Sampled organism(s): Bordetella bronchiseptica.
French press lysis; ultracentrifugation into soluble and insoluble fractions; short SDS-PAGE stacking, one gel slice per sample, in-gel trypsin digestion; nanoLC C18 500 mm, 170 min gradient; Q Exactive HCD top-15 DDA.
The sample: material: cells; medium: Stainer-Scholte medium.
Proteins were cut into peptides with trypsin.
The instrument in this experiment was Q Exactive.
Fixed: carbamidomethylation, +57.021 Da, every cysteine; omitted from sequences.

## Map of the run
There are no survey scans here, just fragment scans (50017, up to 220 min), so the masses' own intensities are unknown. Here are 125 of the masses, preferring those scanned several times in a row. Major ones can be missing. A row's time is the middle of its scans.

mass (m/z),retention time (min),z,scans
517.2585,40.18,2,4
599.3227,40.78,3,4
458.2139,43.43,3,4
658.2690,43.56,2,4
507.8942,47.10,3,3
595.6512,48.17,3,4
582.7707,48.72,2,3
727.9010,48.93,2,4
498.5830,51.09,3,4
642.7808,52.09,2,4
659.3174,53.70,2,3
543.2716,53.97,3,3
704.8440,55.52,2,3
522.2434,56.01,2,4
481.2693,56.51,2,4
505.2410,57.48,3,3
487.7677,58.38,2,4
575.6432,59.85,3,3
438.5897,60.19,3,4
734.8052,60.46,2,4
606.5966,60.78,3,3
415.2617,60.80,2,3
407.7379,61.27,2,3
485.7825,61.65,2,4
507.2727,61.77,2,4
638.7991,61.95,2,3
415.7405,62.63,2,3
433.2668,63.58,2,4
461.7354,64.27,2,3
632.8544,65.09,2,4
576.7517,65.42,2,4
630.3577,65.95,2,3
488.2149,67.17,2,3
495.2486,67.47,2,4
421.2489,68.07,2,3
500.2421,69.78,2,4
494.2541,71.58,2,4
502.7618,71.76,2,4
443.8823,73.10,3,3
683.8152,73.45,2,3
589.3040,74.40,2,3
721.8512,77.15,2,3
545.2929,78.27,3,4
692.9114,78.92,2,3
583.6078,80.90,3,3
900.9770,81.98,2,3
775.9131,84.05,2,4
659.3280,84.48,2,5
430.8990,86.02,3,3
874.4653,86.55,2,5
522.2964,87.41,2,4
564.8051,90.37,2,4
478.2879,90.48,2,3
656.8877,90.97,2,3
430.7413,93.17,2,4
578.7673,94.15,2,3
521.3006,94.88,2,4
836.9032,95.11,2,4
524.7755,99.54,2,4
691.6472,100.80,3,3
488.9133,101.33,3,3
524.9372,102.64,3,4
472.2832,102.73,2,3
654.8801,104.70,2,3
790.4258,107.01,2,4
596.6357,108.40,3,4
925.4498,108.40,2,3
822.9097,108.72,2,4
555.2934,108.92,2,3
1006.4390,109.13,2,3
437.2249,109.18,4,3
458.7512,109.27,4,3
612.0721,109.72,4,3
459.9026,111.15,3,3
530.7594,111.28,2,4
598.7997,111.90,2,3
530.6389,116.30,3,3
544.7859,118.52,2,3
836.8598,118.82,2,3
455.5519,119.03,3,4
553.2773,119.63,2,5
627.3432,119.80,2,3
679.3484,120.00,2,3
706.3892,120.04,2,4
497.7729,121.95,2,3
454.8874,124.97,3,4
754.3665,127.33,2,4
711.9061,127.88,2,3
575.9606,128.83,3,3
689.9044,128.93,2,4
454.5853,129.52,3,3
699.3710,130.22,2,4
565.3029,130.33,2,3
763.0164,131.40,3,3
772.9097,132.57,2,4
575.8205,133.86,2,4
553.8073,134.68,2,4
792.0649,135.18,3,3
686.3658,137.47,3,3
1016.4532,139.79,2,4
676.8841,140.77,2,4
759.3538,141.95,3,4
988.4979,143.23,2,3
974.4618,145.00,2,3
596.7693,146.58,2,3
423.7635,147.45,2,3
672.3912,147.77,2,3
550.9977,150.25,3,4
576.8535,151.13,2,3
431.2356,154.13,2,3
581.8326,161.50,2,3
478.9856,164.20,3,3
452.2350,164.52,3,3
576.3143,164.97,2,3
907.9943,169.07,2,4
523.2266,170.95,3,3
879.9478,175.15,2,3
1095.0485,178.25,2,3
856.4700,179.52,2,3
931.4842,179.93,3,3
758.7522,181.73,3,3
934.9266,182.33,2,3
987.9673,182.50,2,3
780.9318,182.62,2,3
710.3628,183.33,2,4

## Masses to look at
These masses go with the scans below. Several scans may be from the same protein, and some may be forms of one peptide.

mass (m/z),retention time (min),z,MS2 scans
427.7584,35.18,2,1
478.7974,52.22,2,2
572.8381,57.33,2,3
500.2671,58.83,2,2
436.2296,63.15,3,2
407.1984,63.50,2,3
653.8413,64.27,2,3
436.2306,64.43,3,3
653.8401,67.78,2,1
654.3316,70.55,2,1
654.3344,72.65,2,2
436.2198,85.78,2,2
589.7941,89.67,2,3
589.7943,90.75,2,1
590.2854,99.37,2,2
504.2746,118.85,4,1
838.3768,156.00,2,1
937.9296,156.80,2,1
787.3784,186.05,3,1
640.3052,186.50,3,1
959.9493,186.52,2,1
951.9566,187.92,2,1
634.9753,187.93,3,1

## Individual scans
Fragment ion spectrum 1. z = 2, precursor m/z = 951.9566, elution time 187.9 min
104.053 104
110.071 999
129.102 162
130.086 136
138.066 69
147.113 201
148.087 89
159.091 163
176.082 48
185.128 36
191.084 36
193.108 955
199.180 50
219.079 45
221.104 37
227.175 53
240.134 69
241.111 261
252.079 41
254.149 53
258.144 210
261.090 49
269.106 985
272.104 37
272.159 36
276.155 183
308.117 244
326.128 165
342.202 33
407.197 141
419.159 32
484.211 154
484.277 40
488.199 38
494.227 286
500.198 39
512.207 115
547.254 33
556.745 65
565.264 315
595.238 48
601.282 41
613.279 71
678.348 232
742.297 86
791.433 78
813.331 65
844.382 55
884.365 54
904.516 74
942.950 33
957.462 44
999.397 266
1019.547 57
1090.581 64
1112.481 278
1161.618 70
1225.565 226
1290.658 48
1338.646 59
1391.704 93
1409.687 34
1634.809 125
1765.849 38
What each peak is:
  104.05 Imm-M
  110.07 Imm-H
  129.10 y1-H2O
  130.09 y1-NH3
  147.11 y1
  159.09 Imm-W
  185.13 internal IA
  191.08 internal SM-CO
  199.18 internal LI-CO
  219.08 internal SM
  227.18 internal LI
  241.11 a2
  254.15 internal IAS-H2O
  258.14 y2-H2O
  261.09 internal ME
  269.11 b2
  272.16 internal IAS
  276.16 y2
  308.12 b3-H2O
  326.13 b3
  342.20 internal DLI
  407.20 y3
  419.16 internal ASME
  484.21 a4
  494.23 y4
  500.20 b9++
  512.21 b4
  547.25 y5-H2O
  556.75 b10++
  565.26 y5
  595.24 b5-H2O
  678.35 y6
  742.30 b6
  791.43 y7
  813.33 b7
  884.37 b8
  904.52 y8
  942.95 p-H2O++
  999.40 b9
  1019.55 y9
  1090.58 y10
  1112.48 b10
  1161.62 y11
  1225.57 b11
  1290.66 y12
  1338.65 b12
  1391.70 y13
  1409.69 b13
  1634.81 y15
  1765.85 y16
Likeliest peptide: HMGWTEAADLIIASMEK
How sure: high
Source protein: Isocitrate dehydrogenase [NADP] (icd, A0ABR4RLH2)

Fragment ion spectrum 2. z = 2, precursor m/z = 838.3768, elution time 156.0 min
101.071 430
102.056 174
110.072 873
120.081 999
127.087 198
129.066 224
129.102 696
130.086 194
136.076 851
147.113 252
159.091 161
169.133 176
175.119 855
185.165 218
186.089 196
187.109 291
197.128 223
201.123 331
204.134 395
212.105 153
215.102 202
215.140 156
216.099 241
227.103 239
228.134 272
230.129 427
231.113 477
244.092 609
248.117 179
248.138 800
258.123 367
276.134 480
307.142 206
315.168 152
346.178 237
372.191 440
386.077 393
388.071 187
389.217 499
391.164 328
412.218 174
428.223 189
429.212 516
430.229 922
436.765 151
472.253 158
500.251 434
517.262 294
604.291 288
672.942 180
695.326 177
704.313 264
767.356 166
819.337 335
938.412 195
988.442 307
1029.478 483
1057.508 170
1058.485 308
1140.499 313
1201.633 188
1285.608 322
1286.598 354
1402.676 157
What each peak is:
  101.07 Imm-Q
  102.06 Imm-E
  120.08 Imm-F
  129.10 y1-H2O
  130.09 y1-NH3
  147.11 y1
  159.09 Imm-W
  216.10 a2
  244.09 b2
  276.13 internal FGA
  307.14 y2
  391.16 b3
  704.31 y6
  819.34 y7
  1029.48 b10
  1140.50 y10-NH3
  1285.61 y12
Likeliest peptide: NEFGAQPIDGGPWCK
How sure: high
Source protein: Isocitrate dehydrogenase [NADP] (icd, A0ABR4RLH2)

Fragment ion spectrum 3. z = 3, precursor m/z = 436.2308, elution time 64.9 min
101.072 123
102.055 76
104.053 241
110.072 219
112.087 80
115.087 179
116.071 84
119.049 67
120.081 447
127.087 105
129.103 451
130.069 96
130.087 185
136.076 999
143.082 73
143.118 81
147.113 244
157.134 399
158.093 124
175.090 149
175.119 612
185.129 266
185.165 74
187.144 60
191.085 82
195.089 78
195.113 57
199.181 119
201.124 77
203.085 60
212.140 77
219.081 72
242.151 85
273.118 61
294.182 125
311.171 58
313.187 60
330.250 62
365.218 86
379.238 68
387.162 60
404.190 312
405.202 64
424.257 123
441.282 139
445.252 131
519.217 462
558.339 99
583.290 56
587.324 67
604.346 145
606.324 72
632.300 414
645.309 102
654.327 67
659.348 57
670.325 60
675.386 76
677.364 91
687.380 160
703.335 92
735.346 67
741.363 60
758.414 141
What each peak is:
  101.07 Imm-Q
  112.09 Imm-R-NH3
  136.08 Imm-Y
  158.09 y1-NH3
  175.12 y1
  212.14 b4-H2O++
  273.12 y2-NH3
  313.19 internal ALQ
  387.16 y3-NH3
  404.19 y3
  424.26 b4-NH3
  441.28 b4
  519.22 y4
  587.32 b5-NH3
  604.35 b5
  632.30 y5
  675.39 b6
  703.34 y6
Likeliest peptide: KALQYAIDNDR
How sure: high
Source protein: Isocitrate dehydrogenase [NADP] (icd, A0ABR4RLH2)

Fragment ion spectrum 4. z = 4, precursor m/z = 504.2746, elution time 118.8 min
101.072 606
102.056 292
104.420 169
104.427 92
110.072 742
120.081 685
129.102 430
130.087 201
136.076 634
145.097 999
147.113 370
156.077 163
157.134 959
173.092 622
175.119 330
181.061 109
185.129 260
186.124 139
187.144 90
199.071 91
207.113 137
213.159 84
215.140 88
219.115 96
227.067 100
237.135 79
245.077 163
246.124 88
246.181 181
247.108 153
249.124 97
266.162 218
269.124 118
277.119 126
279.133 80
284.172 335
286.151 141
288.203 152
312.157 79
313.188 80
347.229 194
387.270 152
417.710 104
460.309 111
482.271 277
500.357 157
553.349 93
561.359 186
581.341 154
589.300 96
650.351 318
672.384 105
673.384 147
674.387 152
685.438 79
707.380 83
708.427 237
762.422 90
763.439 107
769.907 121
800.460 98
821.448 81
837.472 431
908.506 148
What each peak is:
  101.07 Imm-Q
  110.07 Imm-H
  129.10 y1-H2O
  130.09 y1-NH3
  136.08 Imm-Y
  147.11 y1
  157.13 a2
  185.13 b2
  266.16 y2-H2O
  284.17 y2
  313.19 b3
Likeliest peptide: ALQYAIDNDRASVTLVHK
How sure: medium
Source protein: Isocitrate dehydrogenase [NADP] (icd, A0ABR4RLH2), if the peptide is right

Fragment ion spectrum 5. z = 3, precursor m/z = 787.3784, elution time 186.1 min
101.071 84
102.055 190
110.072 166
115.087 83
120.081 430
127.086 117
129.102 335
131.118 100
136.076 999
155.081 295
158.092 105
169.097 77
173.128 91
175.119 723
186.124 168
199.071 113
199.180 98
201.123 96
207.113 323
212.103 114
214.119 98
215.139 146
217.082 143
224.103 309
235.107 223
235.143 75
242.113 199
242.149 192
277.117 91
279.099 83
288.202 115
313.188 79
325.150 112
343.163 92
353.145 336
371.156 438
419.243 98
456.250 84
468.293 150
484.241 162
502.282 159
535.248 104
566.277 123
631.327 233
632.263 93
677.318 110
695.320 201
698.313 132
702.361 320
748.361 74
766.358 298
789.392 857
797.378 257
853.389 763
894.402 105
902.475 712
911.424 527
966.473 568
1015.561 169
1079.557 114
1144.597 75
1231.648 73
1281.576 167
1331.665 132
What each peak is:
  102.06 Imm-E
  127.09 internal PG-CO
  136.08 Imm-Y
  155.08 internal PG
  158.09 y1-NH3
  173.13 internal LS-CO
  175.12 y1
  186.12 internal GK
  199.07 internal SE-H2O
  201.12 internal LS
  207.11 a2
  212.10 internal NP
  214.12 internal VN
  217.08 internal SE
  224.10 internal PGS-H2O
  235.11 b2
  242.11 internal PGS
  279.10 internal DY
  288.20 y2
  371.16 internal PGSE
  419.24 y3
  484.24 internal PGSEI
  502.28 y4-CH4SO
  535.25 b5
  566.28 y4
  631.33 y5-CH4SO
  695.32 y5
  698.31 b6
  702.36 y6-CH4SO
  766.36 y6
  789.39 y7-CH4SO
  797.38 b7
  853.39 y7
  894.40 b8-NH3
  902.48 y8-CH4SO
  911.42 b8
  966.47 y8
  1015.56 y9-CH4SO
  1079.56 y9
  1144.60 y10-CH4SO
  1281.58 b12
Likeliest peptide: YAGKDYVNPGSEILSAEM[Oxidation]MLR
How sure: fairly high
Alternative assignments: YAGKDYVNPGSEILSAEMM[Oxidation]LR - very low
Source protein: Isocitrate dehydrogenase [NADP] (icd, A0ABR4RLH2)

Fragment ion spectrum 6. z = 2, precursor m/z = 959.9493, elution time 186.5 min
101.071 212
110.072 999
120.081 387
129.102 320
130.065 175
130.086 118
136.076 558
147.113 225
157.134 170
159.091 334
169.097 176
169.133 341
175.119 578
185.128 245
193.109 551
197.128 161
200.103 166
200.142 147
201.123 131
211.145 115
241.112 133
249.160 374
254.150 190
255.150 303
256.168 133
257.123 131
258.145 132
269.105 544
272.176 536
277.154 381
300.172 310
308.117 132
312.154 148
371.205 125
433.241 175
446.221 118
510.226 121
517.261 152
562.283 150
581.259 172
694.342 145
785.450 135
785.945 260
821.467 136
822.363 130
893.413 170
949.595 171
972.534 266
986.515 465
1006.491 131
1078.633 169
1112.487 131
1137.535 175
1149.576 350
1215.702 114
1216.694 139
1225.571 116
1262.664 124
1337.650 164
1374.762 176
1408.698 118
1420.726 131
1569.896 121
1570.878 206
Relative to scan 1, this peptide measures about 15.99 Da heavier. The peaks in common include scan 1's b2, b10, b11 and y1. Moved by the same mass: scan 1's y5 to 581.26, y6 to 694.34.
What each peak is:
  110.07 Imm-H
  129.10 y1-H2O
  130.09 y1-NH3
  147.11 y1
  159.09 Imm-W
  241.11 a2
  258.15 y2-H2O
  269.11 b2
  308.12 b3-H2O
  446.22 y4-CH4SO
  510.23 y4
  517.26 y5-CH4SO
  581.26 y5
  694.34 y6
  1112.49 b10
  1225.57 b11
Likeliest peptide: HMGWTEAADLIIASM[Oxidation]EK
How sure: fairly high
Source protein: Isocitrate dehydrogenase [NADP] (icd, A0ABR4RLH2)
Another precursor seems to contribute: AIAAGQASLMLAGGVESMSR (2+), giving y1 175.12, b2 185.13, b3 256.17, y9 893.41, y10 1006.49, y11 1137.54, y13 1337.65, y14 1408.70

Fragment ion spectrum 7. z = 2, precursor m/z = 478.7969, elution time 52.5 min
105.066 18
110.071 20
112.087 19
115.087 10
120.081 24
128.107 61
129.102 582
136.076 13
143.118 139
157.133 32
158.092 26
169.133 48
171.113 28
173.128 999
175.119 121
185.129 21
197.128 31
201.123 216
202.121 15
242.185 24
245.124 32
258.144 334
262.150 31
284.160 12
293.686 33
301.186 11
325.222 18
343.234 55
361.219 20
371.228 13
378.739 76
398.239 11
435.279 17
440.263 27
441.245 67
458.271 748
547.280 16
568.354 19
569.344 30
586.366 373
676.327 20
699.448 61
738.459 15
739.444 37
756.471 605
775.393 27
What each peak is:
  112.09 Imm-R-NH3
  143.12 internal IG-CO
  158.09 y1-NH3
  169.13 internal PV-CO
  171.11 internal IG
  173.13 a2
  175.12 y1
  197.13 internal PV
  201.12 b2
  242.19 internal IK
  245.12 y2-NH3
  258.14 b3
  262.15 y2
  284.16 internal PVS
  293.69 y5++
  325.22 internal KPV
  343.23 a4
  361.22 y3
  371.23 b4
  378.74 y7++
  435.28 y8++
  440.26 y4-H2O
  441.25 y4-NH3
  458.27 y4
  568.35 y5-H2O
  569.34 y5-NH3
  586.37 y5
  699.45 y6
  738.46 y7-H2O
  739.44 y7-NH3
  756.47 y7
Likeliest peptide: SIGIKPVSR
How sure: high
Source protein: Isocitrate dehydrogenase [NADP] (icd, A0ABR4RLH2)

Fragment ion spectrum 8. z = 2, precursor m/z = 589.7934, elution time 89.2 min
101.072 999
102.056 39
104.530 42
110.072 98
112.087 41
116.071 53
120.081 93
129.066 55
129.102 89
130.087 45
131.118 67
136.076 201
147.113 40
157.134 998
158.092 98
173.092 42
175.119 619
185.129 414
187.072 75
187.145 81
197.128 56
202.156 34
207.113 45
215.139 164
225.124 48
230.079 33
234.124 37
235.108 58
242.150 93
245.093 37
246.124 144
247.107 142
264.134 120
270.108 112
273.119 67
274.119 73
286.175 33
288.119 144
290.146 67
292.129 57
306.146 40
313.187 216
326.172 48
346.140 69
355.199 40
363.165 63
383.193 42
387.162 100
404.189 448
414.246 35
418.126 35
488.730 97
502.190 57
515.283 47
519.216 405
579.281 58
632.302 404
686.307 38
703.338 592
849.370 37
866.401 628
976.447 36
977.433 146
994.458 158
Relative to scan 3, the neutral mass is about 128.10 Da lighter. The peaks in common include scan 3's y1, y3, y4, y5 and y6. Moved by the same mass: that scan's b4 to 313.19 (b3 here).
What each peak is:
  101.07 Imm-Q
  112.09 Imm-R-NH3
  136.08 Imm-Y
  157.13 a2
  158.09 y1-NH3
  175.12 y1
  185.13 b2
  207.11 internal YA-CO
  230.08 internal DN
  235.11 internal YA
  242.15 internal LQ
  264.13 internal QY-CO
  273.12 y2-NH3
  290.15 y2
  292.13 internal QY
  313.19 b3
  363.17 internal QYA
  387.16 y3-NH3
  404.19 y3
  488.73 y8-H2O++
  502.19 y4-NH3
  519.22 y4
  632.30 y5
  686.31 y6-NH3
  703.34 y6
  849.37 y7-NH3
  866.40 y7
  976.45 y8-H2O
  977.43 y8-NH3
  994.46 y8
Likeliest peptide: ALQYAIDNDR
How sure: high
Source protein: Isocitrate dehydrogenase [NADP] (icd, A0ABR4RLH2)

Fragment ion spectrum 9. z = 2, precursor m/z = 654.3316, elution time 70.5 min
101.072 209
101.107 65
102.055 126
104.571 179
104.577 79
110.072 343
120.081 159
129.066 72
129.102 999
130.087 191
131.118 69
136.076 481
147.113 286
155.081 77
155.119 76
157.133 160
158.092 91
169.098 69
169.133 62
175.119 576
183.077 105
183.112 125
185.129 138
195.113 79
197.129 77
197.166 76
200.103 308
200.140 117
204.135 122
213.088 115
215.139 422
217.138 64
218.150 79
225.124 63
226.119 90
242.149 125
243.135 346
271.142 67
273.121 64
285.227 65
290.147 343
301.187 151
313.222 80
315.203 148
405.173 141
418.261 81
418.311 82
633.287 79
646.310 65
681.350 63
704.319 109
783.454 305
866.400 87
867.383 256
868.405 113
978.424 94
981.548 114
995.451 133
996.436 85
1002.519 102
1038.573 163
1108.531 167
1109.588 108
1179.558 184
Against scan 3, this peptide measures about 0.98 Da heavier. The peaks in common include that scan's y1. Shifted by that mass: that scan's y3 to 405.17, y5 to 633.29, y6 to 704.32.
What each peak is:
  101.07 Imm-Q
  101.11 a1
  136.08 Imm-Y
  158.09 y1-NH3
  175.12 y1
  183.11 b2-NH3
  200.14 b2
  273.12 y2-NH3
  285.23 a3
  290.15 y2
  313.22 b3
  405.17 y3
  633.29 y5
  704.32 y6
  867.38 y7
  978.42 y8-NH3
  995.45 y8
  1108.53 y9
  1179.56 y10
Likeliest peptide: KALQYAIDN[Deamidated]DR
How sure: high
Source protein: Isocitrate dehydrogenase [NADP] (icd, A0ABR4RLH2)

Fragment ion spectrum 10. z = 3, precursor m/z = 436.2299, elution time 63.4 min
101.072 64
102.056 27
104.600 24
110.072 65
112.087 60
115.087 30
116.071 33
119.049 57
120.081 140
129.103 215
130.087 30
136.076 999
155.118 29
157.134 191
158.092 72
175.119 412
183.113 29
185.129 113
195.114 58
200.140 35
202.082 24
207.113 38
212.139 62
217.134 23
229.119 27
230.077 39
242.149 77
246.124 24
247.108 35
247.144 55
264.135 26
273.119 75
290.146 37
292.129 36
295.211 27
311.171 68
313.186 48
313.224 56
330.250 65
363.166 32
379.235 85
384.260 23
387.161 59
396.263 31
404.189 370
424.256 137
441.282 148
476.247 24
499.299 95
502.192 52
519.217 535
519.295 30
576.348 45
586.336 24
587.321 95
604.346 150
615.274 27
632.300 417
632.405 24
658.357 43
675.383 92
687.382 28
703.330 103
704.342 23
Same precursor as scan 3, but 2 min earlier. The peaks in common include scan 3's b4, b5, b6, y1, y3, y4 and y5.
What each peak is:
  101.07 Imm-Q
  112.09 Imm-R-NH3
  136.08 Imm-Y
  157.13 internal AL-CO
  158.09 y1-NH3
  175.12 y1
  183.11 b2-NH3
  185.13 internal AL
  200.14 b2
  202.08 internal DN-CO
  212.14 b4-H2O++
  229.12 internal ID
  230.08 internal DN
  242.15 internal LQ
  264.14 internal QY-CO
  273.12 y2-NH3
  290.15 y2
  292.13 internal QY
  295.21 b3-H2O
  313.19 internal ALQ
  313.22 b3
  363.17 internal QYA
  387.16 y3-NH3
  404.19 y3
  424.26 b4-NH3
  441.28 b4
  502.19 y4-NH3
  519.22 y4
  576.35 a5
  586.34 b5-H2O
  587.32 b5-NH3
  604.35 b5
  615.27 y5-NH3
  632.30 y5
  658.36 b6-NH3
  675.38 b6
Likeliest peptide: KALQYAIDNDR
How sure: high
Source protein: Isocitrate dehydrogenase [NADP] (icd, A0ABR4RLH2)

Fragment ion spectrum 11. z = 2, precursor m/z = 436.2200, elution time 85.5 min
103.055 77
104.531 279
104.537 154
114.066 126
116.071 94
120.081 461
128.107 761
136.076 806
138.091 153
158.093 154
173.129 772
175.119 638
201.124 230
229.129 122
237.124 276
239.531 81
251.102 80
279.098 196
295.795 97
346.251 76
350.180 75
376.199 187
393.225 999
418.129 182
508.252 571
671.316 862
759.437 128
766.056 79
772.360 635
What each peak is:
  120.08 Imm-F
  136.08 Imm-Y
  158.09 y1-NH3
  173.13 a2
  175.12 y1
  201.12 b2
  229.13 y2-NH3
  251.10 internal YD-CO
  279.10 internal YD
  376.20 y3-NH3
  393.23 y3
  508.25 y4
  671.32 y5
  772.36 y6
Likeliest peptide: VTYDFAR
How sure: high
Source protein: Isocitrate dehydrogenase [NADP] (icd, A0ABR4RLH2)

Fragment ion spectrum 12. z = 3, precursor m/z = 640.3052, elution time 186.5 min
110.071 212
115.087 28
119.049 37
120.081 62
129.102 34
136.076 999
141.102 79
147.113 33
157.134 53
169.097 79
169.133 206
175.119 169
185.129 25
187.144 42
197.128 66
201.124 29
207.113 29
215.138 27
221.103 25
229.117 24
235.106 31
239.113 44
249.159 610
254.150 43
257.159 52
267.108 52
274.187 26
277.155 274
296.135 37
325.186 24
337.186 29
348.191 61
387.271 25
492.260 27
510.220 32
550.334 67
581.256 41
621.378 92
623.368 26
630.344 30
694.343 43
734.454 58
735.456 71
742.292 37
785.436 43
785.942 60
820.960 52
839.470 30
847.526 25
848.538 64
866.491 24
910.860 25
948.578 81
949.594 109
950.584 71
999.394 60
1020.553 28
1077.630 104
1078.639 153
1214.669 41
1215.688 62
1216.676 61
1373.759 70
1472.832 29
The same neutral mass as scan 6, in a different charge state and at about the same time. Shared peaks include that scan's y1, y4, y5 and y6.
What each peak is:
  110.07 Imm-H
  129.10 y1-H2O
  147.11 y1
  510.22 y4
  581.26 y5
  630.34 y6-CH4SO
  694.34 y6
  742.29 b6
  999.39 b9
Likeliest peptide: HMGWTEAADLIIASM[Oxidation]EK
How sure: fairly high
Source protein: Isocitrate dehydrogenase [NADP] (icd, A0ABR4RLH2)
Another precursor seems to contribute: IYAPVGTHETLLAYLVR (3+), giving y1 175.12, y2 274.19, b2 277.16, b3 348.19, y3 387.27, y4 550.33, y6 734.45, y8 948.58, y9 1077.63

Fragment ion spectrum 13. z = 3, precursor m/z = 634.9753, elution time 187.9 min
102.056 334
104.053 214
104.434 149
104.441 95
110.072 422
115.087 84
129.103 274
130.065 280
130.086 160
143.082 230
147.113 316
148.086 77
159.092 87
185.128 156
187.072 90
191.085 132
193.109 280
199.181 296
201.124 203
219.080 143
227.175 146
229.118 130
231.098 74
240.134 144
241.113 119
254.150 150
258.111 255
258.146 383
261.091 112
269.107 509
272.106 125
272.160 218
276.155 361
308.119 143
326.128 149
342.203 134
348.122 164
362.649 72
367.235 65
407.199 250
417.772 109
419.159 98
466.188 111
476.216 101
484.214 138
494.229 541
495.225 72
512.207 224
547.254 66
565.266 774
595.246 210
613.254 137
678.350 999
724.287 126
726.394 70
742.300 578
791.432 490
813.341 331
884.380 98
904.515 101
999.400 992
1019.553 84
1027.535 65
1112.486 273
Same neutral mass as scan 1, in a different charge state and at about the same time. Shared peaks include scan 1's y2, y3, y4, y5, y6, y7, y8 and y9.
What each peak is:
  102.06 Imm-E
  104.05 Imm-M
  110.07 Imm-H
  115.09 internal AA-CO
  129.10 y1-H2O
  130.09 y1-NH3
  143.08 internal AA
  147.11 y1
  159.09 Imm-W
  185.13 internal IA
  187.07 internal AD
  191.09 internal SM-CO
  199.18 internal LI-CO
  201.12 internal DL-CO
  219.08 internal SM
  227.18 internal LI
  229.12 internal DL
  231.10 internal TE
  241.11 a2
  254.15 internal IAS-H2O
  258.11 internal AAD
  258.15 y2-H2O
  261.09 internal ME
  269.11 b2
  272.16 internal IAS
  276.16 y2
  308.12 b3-H2O
  326.13 b3
  342.20 internal DLI
  348.12 internal SME
  362.65 b6-H2O++
  407.20 y3
  419.16 internal ASME
  476.22 y4-H2O
  484.21 a4
  494.23 y4
  512.21 b4
  547.25 y5-H2O
  565.27 y5
  595.25 b5-H2O
  613.25 b5
  678.35 y6
  724.29 b6-H2O
  742.30 b6
  791.43 y7
  813.34 b7
  884.38 b8
  904.52 y8
  999.40 b9
  1019.55 y9
  1112.49 b10
Likeliest peptide: HMGWTEAADLIIASMEK
How sure: high
Source protein: Isocitrate dehydrogenase [NADP] (icd, A0ABR4RLH2)

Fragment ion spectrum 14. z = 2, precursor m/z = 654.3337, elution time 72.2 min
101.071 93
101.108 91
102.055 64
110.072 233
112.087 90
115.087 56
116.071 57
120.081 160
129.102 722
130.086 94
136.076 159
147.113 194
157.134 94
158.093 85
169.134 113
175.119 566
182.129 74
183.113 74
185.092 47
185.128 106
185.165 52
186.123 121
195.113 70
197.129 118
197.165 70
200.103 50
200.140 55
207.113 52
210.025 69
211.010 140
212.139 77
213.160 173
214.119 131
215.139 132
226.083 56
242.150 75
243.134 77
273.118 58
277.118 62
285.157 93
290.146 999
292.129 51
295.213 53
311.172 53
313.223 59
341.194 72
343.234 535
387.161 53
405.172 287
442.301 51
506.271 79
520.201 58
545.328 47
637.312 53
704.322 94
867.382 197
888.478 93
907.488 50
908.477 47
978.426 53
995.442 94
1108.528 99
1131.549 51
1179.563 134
The same precursor as scan 9, but 2 min later. Recurring here: that scan's y1, y2, y3, y6, y7, y8, y9 and y10.
What each peak is:
  101.07 Imm-Q
  101.11 a1
  112.09 Imm-R-NH3
  136.08 Imm-Y
  157.13 internal AL-CO
  158.09 y1-NH3
  175.12 y1
  182.13 b2-H2O
  183.11 b2-NH3
  185.13 internal AL
  200.14 b2
  242.15 internal LQ
  273.12 y2-NH3
  290.15 y2
  292.13 internal QY
  295.21 b3-H2O
  313.22 b3
  387.16 y3-H2O
  405.17 y3
  520.20 y4
  704.32 y6
  867.38 y7
  978.43 y8-NH3
  995.44 y8
  1108.53 y9
  1179.56 y10
Likeliest peptide: KALQYAIDN[Deamidated]DR
How sure: high
Source protein: Isocitrate dehydrogenase [NADP] (icd, A0ABR4RLH2)

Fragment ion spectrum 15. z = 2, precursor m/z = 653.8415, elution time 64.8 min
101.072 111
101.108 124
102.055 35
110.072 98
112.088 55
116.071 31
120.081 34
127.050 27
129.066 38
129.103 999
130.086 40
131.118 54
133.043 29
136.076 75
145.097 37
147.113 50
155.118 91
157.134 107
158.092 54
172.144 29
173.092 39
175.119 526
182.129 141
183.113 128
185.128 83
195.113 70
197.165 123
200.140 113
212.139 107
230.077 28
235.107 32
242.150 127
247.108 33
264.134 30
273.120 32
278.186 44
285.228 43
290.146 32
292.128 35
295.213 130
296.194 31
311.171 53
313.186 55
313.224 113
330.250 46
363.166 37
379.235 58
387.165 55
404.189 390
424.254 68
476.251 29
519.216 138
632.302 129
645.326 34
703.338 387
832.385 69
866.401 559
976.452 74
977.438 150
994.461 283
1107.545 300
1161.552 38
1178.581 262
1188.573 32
The same neutral mass as scan 10, at another charge. The peaks in common include scan 10's b2, b3, y1, y2, y3, y4 and y5.
What each peak is:
  101.07 Imm-Q
  101.11 a1
  112.09 Imm-R-NH3
  136.08 Imm-Y
  157.13 internal AL-CO
  158.09 y1-NH3
  172.14 a2
  175.12 y1
  182.13 b2-H2O
  183.11 b2-NH3
  185.13 internal AL
  200.14 b2
  230.08 internal DN
  235.11 internal YA
  242.15 internal LQ
  264.13 internal QY-CO
  273.12 y2-NH3
  285.23 a3
  290.15 y2
  292.13 internal QY
  295.21 b3-H2O
  296.19 b3-NH3
  313.19 internal ALQ
  313.22 b3
  363.17 internal QYA
  387.17 y3-NH3
  404.19 y3
  424.25 b4-NH3
  476.25 internal ALQY
  519.22 y4
  632.30 y5
  645.33 p-NH3++
  703.34 y6
  866.40 y7
  976.45 y8-H2O
  977.44 y8-NH3
  994.46 y8
  1107.55 y9
  1161.55 y10-NH3
  1178.58 y10
Likeliest peptide: KALQYAIDNDR
How sure: high
Source protein: Isocitrate dehydrogenase [NADP] (icd, A0ABR4RLH2)

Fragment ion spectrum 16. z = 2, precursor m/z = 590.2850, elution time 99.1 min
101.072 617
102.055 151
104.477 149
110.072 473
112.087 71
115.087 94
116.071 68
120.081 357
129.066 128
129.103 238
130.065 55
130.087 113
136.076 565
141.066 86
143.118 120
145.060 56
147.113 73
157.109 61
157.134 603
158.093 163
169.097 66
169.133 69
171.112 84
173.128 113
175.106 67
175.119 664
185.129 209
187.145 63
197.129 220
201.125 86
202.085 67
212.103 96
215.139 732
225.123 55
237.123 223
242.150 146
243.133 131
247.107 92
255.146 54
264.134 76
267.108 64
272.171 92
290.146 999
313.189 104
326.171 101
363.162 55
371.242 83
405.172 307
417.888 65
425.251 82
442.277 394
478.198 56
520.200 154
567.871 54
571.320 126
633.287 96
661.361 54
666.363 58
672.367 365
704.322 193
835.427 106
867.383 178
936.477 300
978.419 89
Compared with scan 8, this peptide measures about 0.98 Da heavier. The peaks in common include that scan's b2, b3, y1 and y2. Shifted by that mass: scan 8's y3 to 405.17, y4 to 520.20, y5 to 633.29, y6 to 704.32, y7 to 867.38.
What each peak is:
  101.07 Imm-Q
  112.09 Imm-R-NH3
  136.08 Imm-Y
  157.11 y1-H2O
  157.13 a2
  158.09 y1-NH3
  175.12 y1
  185.13 b2
  290.15 y2
  313.19 b3
  405.17 y3
  520.20 y4
  633.29 y5
  704.32 y6
  867.38 y7
  978.42 y8-NH3
Likeliest peptide: ALQYAIDN[Deamidated]DR
How sure: high
Source protein: Isocitrate dehydrogenase [NADP] (icd, A0ABR4RLH2)

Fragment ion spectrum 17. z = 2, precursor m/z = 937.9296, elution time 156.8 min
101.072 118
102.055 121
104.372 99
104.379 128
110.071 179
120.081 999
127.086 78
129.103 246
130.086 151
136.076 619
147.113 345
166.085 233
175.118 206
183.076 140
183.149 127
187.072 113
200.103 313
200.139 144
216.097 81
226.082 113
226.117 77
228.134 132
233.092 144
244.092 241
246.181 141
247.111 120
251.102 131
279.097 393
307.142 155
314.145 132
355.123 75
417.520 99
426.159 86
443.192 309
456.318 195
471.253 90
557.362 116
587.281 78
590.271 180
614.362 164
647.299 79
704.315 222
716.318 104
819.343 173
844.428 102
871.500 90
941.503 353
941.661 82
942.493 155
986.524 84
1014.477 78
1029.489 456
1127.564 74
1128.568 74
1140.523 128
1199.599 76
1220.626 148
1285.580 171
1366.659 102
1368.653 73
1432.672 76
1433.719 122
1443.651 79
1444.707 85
Relative to scan 2, this peptide measures about 199.11 Da heavier. Shared peaks include that scan's y1, y2, y6 and y7. Moved by the same mass: that scan's b2 to 443.19 (b4 here).
What each peak is:
  101.07 Imm-Q
  102.06 Imm-E
  120.08 Imm-F
  129.10 y1-H2O
  130.09 y1-NH3
  147.11 y1
  183.08 b2-NH3
  200.10 b2
  307.14 y2
  314.15 b3
  426.16 b4-NH3
  443.19 b4
  590.27 y4
  647.30 y5
  704.32 y6
  819.34 y7
  1029.49 y9
  1140.52 y10-NH3
  1285.58 b13
  1432.67 y13
Likeliest peptide: AQNEFGAQPIDGGPWCK
How sure: high
Source protein: Isocitrate dehydrogenase [NADP] (icd, A0ABR4RLH2)

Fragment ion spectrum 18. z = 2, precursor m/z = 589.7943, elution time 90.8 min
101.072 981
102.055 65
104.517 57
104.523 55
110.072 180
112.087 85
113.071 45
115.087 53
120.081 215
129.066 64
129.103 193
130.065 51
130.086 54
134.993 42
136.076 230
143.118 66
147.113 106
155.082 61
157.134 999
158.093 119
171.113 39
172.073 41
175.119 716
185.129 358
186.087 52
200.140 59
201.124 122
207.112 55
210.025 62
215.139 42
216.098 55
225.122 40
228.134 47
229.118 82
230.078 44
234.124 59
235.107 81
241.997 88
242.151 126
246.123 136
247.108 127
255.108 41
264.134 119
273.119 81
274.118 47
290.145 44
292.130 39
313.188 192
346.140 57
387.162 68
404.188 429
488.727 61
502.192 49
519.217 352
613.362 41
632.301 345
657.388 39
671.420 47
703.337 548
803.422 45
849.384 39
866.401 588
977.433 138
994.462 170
Same precursor as scan 8, but 2 min later. The peaks in common include that scan's y1, y2, y3, y4, y5, y6, y7 and y8.
What each peak is:
  101.07 Imm-Q
  112.09 Imm-R-NH3
  136.08 Imm-Y
  157.13 a2
  158.09 y1-NH3
  175.12 y1
  185.13 b2
  201.12 internal ID-CO
  207.11 internal YA-CO
  229.12 internal ID
  230.08 internal DN
  235.11 internal YA
  242.15 internal LQ
  264.13 internal QY-CO
  273.12 y2-NH3
  290.15 y2
  292.13 internal QY
  313.19 b3
  387.16 y3-NH3
  404.19 y3
  488.73 y8-H2O++
  502.19 y4-NH3
  519.22 y4
  632.30 y5
  703.34 y6
  866.40 y7
  977.43 y8-NH3
  994.46 y8
Likeliest peptide: ALQYAIDNDR
How sure: high
Source protein: Isocitrate dehydrogenase [NADP] (icd, A0ABR4RLH2)

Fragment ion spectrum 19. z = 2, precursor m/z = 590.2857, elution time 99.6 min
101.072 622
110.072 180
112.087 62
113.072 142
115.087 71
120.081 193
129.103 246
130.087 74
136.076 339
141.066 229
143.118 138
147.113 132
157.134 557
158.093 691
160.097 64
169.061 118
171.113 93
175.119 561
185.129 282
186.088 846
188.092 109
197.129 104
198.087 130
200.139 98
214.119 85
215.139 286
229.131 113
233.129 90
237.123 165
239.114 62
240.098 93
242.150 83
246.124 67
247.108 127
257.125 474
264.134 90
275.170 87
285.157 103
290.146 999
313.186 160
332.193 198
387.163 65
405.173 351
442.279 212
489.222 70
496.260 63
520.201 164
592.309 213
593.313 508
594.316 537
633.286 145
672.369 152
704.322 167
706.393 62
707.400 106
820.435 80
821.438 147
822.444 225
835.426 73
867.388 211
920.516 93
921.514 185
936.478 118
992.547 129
Same precursor as scan 16. The peaks in common include that scan's b3, y1, y2, y3, y4, y5, y6 and y7.
What each peak is:
  101.07 Imm-Q
  112.09 Imm-R-NH3
  136.08 Imm-Y
  157.13 a2
  158.09 y1-NH3
  175.12 y1
  185.13 b2
  290.15 y2
  313.19 b3
  387.16 y3-H2O
  405.17 y3
  489.22 y8-H2O++
  520.20 y4
  633.29 y5
  704.32 y6
  867.39 y7
Likeliest peptide: ALQYAIDN[Deamidated]DR
How sure: high
Source protein: Isocitrate dehydrogenase [NADP] (icd, A0ABR4RLH2)

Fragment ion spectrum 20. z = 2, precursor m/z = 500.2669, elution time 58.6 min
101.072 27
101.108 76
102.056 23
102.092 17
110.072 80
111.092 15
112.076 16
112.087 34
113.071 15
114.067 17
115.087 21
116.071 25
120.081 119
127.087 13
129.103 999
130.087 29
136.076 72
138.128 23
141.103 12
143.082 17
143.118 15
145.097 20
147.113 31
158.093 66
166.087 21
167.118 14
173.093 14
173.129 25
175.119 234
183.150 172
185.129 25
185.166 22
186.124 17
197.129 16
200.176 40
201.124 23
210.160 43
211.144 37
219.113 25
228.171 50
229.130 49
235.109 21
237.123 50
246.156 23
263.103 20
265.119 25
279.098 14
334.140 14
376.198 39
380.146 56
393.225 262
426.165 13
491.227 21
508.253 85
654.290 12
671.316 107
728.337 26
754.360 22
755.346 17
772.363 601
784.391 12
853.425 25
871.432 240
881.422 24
Compared with scan 11, the neutral mass is about 128.09 Da heavier. The peaks in common include that scan's y1, y3, y4, y5 and y6.
What each peak is:
  101.11 a1
  112.09 Imm-R-NH3
  120.08 Imm-F
  136.08 Imm-Y
  158.09 y1-NH3
  173.13 internal VT-CO
  175.12 y1
  200.18 a2
  201.12 internal VT
  210.16 b2-H2O
  211.14 b2-NH3
  219.11 internal FA
  228.17 b2
  229.13 y2-NH3
  235.11 internal DF-CO
  237.12 internal TY-CO
  246.16 y2
  263.10 internal DF
  265.12 internal TY
  279.10 internal YD
  334.14 internal DFA
  376.20 y3-NH3
  380.15 internal TYD
  393.23 y3
  426.17 internal YDF
  491.23 y4-NH3
  508.25 y4
  654.29 y5-NH3
  671.32 y5
  754.36 y6-H2O
  772.36 y6
  853.43 y7-H2O
  871.43 y7
Likeliest peptide: KVTYDFAR
How sure: high
Source protein: Isocitrate dehydrogenase [NADP] (icd, A0ABR4RLH2)

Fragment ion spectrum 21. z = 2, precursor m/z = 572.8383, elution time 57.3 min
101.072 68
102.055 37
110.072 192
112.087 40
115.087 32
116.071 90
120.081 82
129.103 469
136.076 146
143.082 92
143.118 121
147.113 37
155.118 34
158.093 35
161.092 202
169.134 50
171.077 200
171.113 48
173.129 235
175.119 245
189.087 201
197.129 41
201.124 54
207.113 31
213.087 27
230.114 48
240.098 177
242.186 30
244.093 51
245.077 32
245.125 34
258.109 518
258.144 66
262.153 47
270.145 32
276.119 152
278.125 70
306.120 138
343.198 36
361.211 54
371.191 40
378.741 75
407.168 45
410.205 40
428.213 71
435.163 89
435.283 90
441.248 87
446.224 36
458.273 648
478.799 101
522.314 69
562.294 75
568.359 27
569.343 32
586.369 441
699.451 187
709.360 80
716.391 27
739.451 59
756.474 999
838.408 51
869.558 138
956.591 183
Against scan 7, this peptide measures about 188.08 Da heavier. The peaks in common include that scan's y1, y2, y4, y5, y6, y7, y7++ and y8++. Shifted by that mass: scan 7's b3 to 446.22 (b5 here).
What each peak is:
  112.09 Imm-R-NH3
  143.12 internal IG-CO
  158.09 y1-NH3
  161.09 a2
  169.13 internal PV-CO
  171.08 b2-H2O
  171.11 internal IG
  173.13 internal SI-CO
  175.12 y1
  189.09 b2
  197.13 internal PV
  201.12 internal SI
  242.19 internal IK
  245.13 y2-NH3
  258.11 b3-H2O
  258.14 internal SIG
  262.15 y2
  276.12 b3
  371.19 b4-H2O
  378.74 y7++
  428.21 b5-H2O
  435.28 y8++
  441.25 y4-NH3
  446.22 b5
  458.27 y4
  478.80 y9++
  522.31 y10++
  568.36 y5-H2O
  569.34 y5-NH3
  586.37 y5
  699.45 y6
  739.45 y7-NH3
  756.47 y7
  869.56 y8
  956.59 y9
Likeliest peptide: TSSIGIKPVSR
How sure: high
Source protein: Isocitrate dehydrogenase [NADP] (icd, A0ABR4RLH2)

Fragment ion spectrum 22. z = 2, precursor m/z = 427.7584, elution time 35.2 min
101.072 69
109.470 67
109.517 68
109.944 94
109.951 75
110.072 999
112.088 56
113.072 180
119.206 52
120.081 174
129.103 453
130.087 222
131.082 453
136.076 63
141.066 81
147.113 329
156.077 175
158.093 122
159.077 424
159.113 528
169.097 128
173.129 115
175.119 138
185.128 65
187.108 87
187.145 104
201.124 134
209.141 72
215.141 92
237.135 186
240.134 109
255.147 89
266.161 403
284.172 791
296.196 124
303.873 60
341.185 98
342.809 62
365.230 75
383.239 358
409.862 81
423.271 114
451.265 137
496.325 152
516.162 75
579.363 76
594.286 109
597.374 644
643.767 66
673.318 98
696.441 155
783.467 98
What each peak is:
  110.07 Imm-H
  129.10 y1-H2O
  130.09 y1-NH3
  131.08 a2
  141.07 b2-H2O
  147.11 y1
  159.08 b2
  159.11 internal SV-CO
  169.10 internal SV-H2O
  173.13 internal VT-CO
  187.11 internal SV
  187.15 internal TL-CO
  201.12 internal VT
  209.14 internal VH-CO
  215.14 internal TL
  237.14 internal VH
  240.13 b3-H2O
  266.16 y2-H2O
  284.17 y2
  341.19 b4-H2O
  365.23 y3-H2O
  383.24 y3
  451.27 internal TLVH
  496.33 y4
  579.36 y5-H2O
  597.37 y5
  696.44 y6
  783.47 y7
Likeliest peptide: ASVTLVHK
How sure: high
Source protein: Isocitrate dehydrogenase [NADP] (icd, A0ABR4RLH2)

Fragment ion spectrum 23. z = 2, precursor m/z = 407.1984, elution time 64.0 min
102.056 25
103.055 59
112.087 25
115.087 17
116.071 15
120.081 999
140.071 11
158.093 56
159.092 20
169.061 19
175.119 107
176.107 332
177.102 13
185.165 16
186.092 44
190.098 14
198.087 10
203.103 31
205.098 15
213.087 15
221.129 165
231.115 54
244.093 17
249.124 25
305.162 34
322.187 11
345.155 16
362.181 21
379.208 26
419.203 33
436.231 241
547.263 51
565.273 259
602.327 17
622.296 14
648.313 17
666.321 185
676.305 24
What each peak is:
  102.06 Imm-E
  112.09 Imm-R-NH3
  120.08 Imm-F
  158.09 y1-NH3
  175.12 y1
  177.10 internal GF-CO
  205.10 internal GF
  221.13 a2
  231.12 b2-H2O
  244.09 internal EGG
  249.12 b2
  305.16 y2-NH3
  322.19 y2
  362.18 y3-NH3
  379.21 y3
  419.20 y4-NH3
  436.23 y4
  547.26 y5-H2O
  565.27 y5
  648.31 y6-H2O
  666.32 y6
Likeliest peptide: FTEGGFR
How sure: high
Source protein: Isocitrate dehydrogenase [NADP] (icd, A0ABR4RLH2)

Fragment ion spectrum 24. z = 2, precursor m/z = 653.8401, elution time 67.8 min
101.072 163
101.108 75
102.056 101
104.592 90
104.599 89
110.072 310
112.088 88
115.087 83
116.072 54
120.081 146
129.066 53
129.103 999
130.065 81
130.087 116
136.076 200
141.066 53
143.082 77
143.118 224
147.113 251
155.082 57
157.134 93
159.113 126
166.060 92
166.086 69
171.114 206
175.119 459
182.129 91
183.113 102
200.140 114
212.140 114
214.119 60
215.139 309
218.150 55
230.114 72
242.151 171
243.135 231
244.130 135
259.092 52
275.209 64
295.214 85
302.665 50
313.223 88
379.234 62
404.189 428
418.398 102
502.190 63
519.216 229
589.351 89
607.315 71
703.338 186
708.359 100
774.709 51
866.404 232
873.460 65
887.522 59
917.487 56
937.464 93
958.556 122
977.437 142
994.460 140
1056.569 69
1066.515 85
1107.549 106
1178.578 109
The same neutral mass as scan 10, at another charge, but 4 min later. The peaks in common include scan 10's b2, b3, y1, y3 and y4.
What each peak is:
  101.07 Imm-Q
  101.11 a1
  112.09 Imm-R-NH3
  136.08 Imm-Y
  175.12 y1
  182.13 b2-H2O
  183.11 b2-NH3
  200.14 b2
  295.21 b3-H2O
  313.22 b3
  404.19 y3
  502.19 y4-NH3
  519.22 y4
  703.34 y6
  866.40 y7
  977.44 y8-NH3
  994.46 y8
  1107.55 y9
  1178.58 y10
Likeliest peptide: KALQYAIDNDR
How sure: high
Source protein: Isocitrate dehydrogenase [NADP] (icd, A0ABR4RLH2)
Another precursor seems to contribute: IEETQTEM[Oxidation]LAK (2+), giving y1 147.11, y2 218.15, b2 243.14, y5 607.32, y6 708.36, y8 937.46, y9 1066.52

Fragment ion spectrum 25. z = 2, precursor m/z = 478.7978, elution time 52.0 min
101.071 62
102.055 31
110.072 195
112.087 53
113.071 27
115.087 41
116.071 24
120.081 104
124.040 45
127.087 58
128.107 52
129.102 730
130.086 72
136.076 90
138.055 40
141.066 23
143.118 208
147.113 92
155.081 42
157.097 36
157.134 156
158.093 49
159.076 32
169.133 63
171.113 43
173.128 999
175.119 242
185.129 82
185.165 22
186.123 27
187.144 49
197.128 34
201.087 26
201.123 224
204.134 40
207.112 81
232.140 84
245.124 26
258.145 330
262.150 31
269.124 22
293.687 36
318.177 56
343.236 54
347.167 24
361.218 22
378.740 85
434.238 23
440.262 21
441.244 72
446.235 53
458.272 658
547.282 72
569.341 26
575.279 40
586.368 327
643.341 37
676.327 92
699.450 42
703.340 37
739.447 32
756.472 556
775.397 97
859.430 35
Same precursor as scan 7. Shared peaks include that scan's y2, y3, y4, y5, y5++, y6, y7 and y7++.
What each peak is:
  112.09 Imm-R-NH3
  143.12 internal IG-CO
  158.09 y1-NH3
  169.13 internal PV-CO
  171.11 internal IG
  173.13 a2
  175.12 y1
  197.13 internal PV
  201.12 b2
  245.12 y2-NH3
  258.15 b3
  262.15 y2
  293.69 y5++
  361.22 y3
  378.74 y7++
  440.26 y4-H2O
  441.24 y4-NH3
  458.27 y4
  569.34 y5-NH3
  586.37 y5
  699.45 y6
  739.45 y7-NH3
  756.47 y7
Likeliest peptide: SIGIKPVSR
How sure: high
Source protein: Isocitrate dehydrogenase [NADP] (icd, A0ABR4RLH2)

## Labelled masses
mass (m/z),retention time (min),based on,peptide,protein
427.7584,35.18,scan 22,ASVTLVHK,icd
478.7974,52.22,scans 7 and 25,SIGIKPVSR,icd
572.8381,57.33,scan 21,TSSIGIKPVSR,icd
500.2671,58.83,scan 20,KVTYDFAR,icd
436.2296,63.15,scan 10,KALQYAIDNDR,icd
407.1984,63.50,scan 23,FTEGGFR,icd
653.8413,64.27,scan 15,KALQYAIDNDR,icd
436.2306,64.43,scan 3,KALQYAIDNDR,icd
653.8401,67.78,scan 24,KALQYAIDNDR,icd
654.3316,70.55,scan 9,KALQYAIDN[Deamidated]DR,icd
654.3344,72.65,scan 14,KALQYAIDN[Deamidated]DR,icd
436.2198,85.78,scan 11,VTYDFAR,icd
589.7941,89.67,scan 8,ALQYAIDNDR,icd
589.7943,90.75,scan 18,ALQYAIDNDR,icd
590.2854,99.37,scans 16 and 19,ALQYAIDN[Deamidated]DR,icd
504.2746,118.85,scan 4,ALQYAIDNDRASVTLVHK (uncertain),"icd, if the peptide is right"
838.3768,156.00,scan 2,NEFGAQPIDGGPWCK,icd
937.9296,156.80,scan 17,AQNEFGAQPIDGGPWCK,icd
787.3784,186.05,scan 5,YAGKDYVNPGSEILSAEM[Oxidation]MLR (site uncertain),icd
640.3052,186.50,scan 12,HMGWTEAADLIIASM[Oxidation]EK,icd
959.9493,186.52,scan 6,HMGWTEAADLIIASM[Oxidation]EK,icd
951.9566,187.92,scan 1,HMGWTEAADLIIASMEK,icd
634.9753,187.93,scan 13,HMGWTEAADLIIASMEK,icd

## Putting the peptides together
- Scans 1, 2, 3, 5, 6, 7, 8, 9, 10, 11, 12, 13, 14, 15, 16, 17, 18, 19, 20, 21, 22, 23, 24 and 25: 12 peptides of Isocitrate dehydrogenase [NADP] (icd, A0ABR4RLH2). These scans cover residues 195-205, 214-232, 238-244, 251-267, 347-384 and 390-397 of its 418 residues. Scan 4 may belong here too.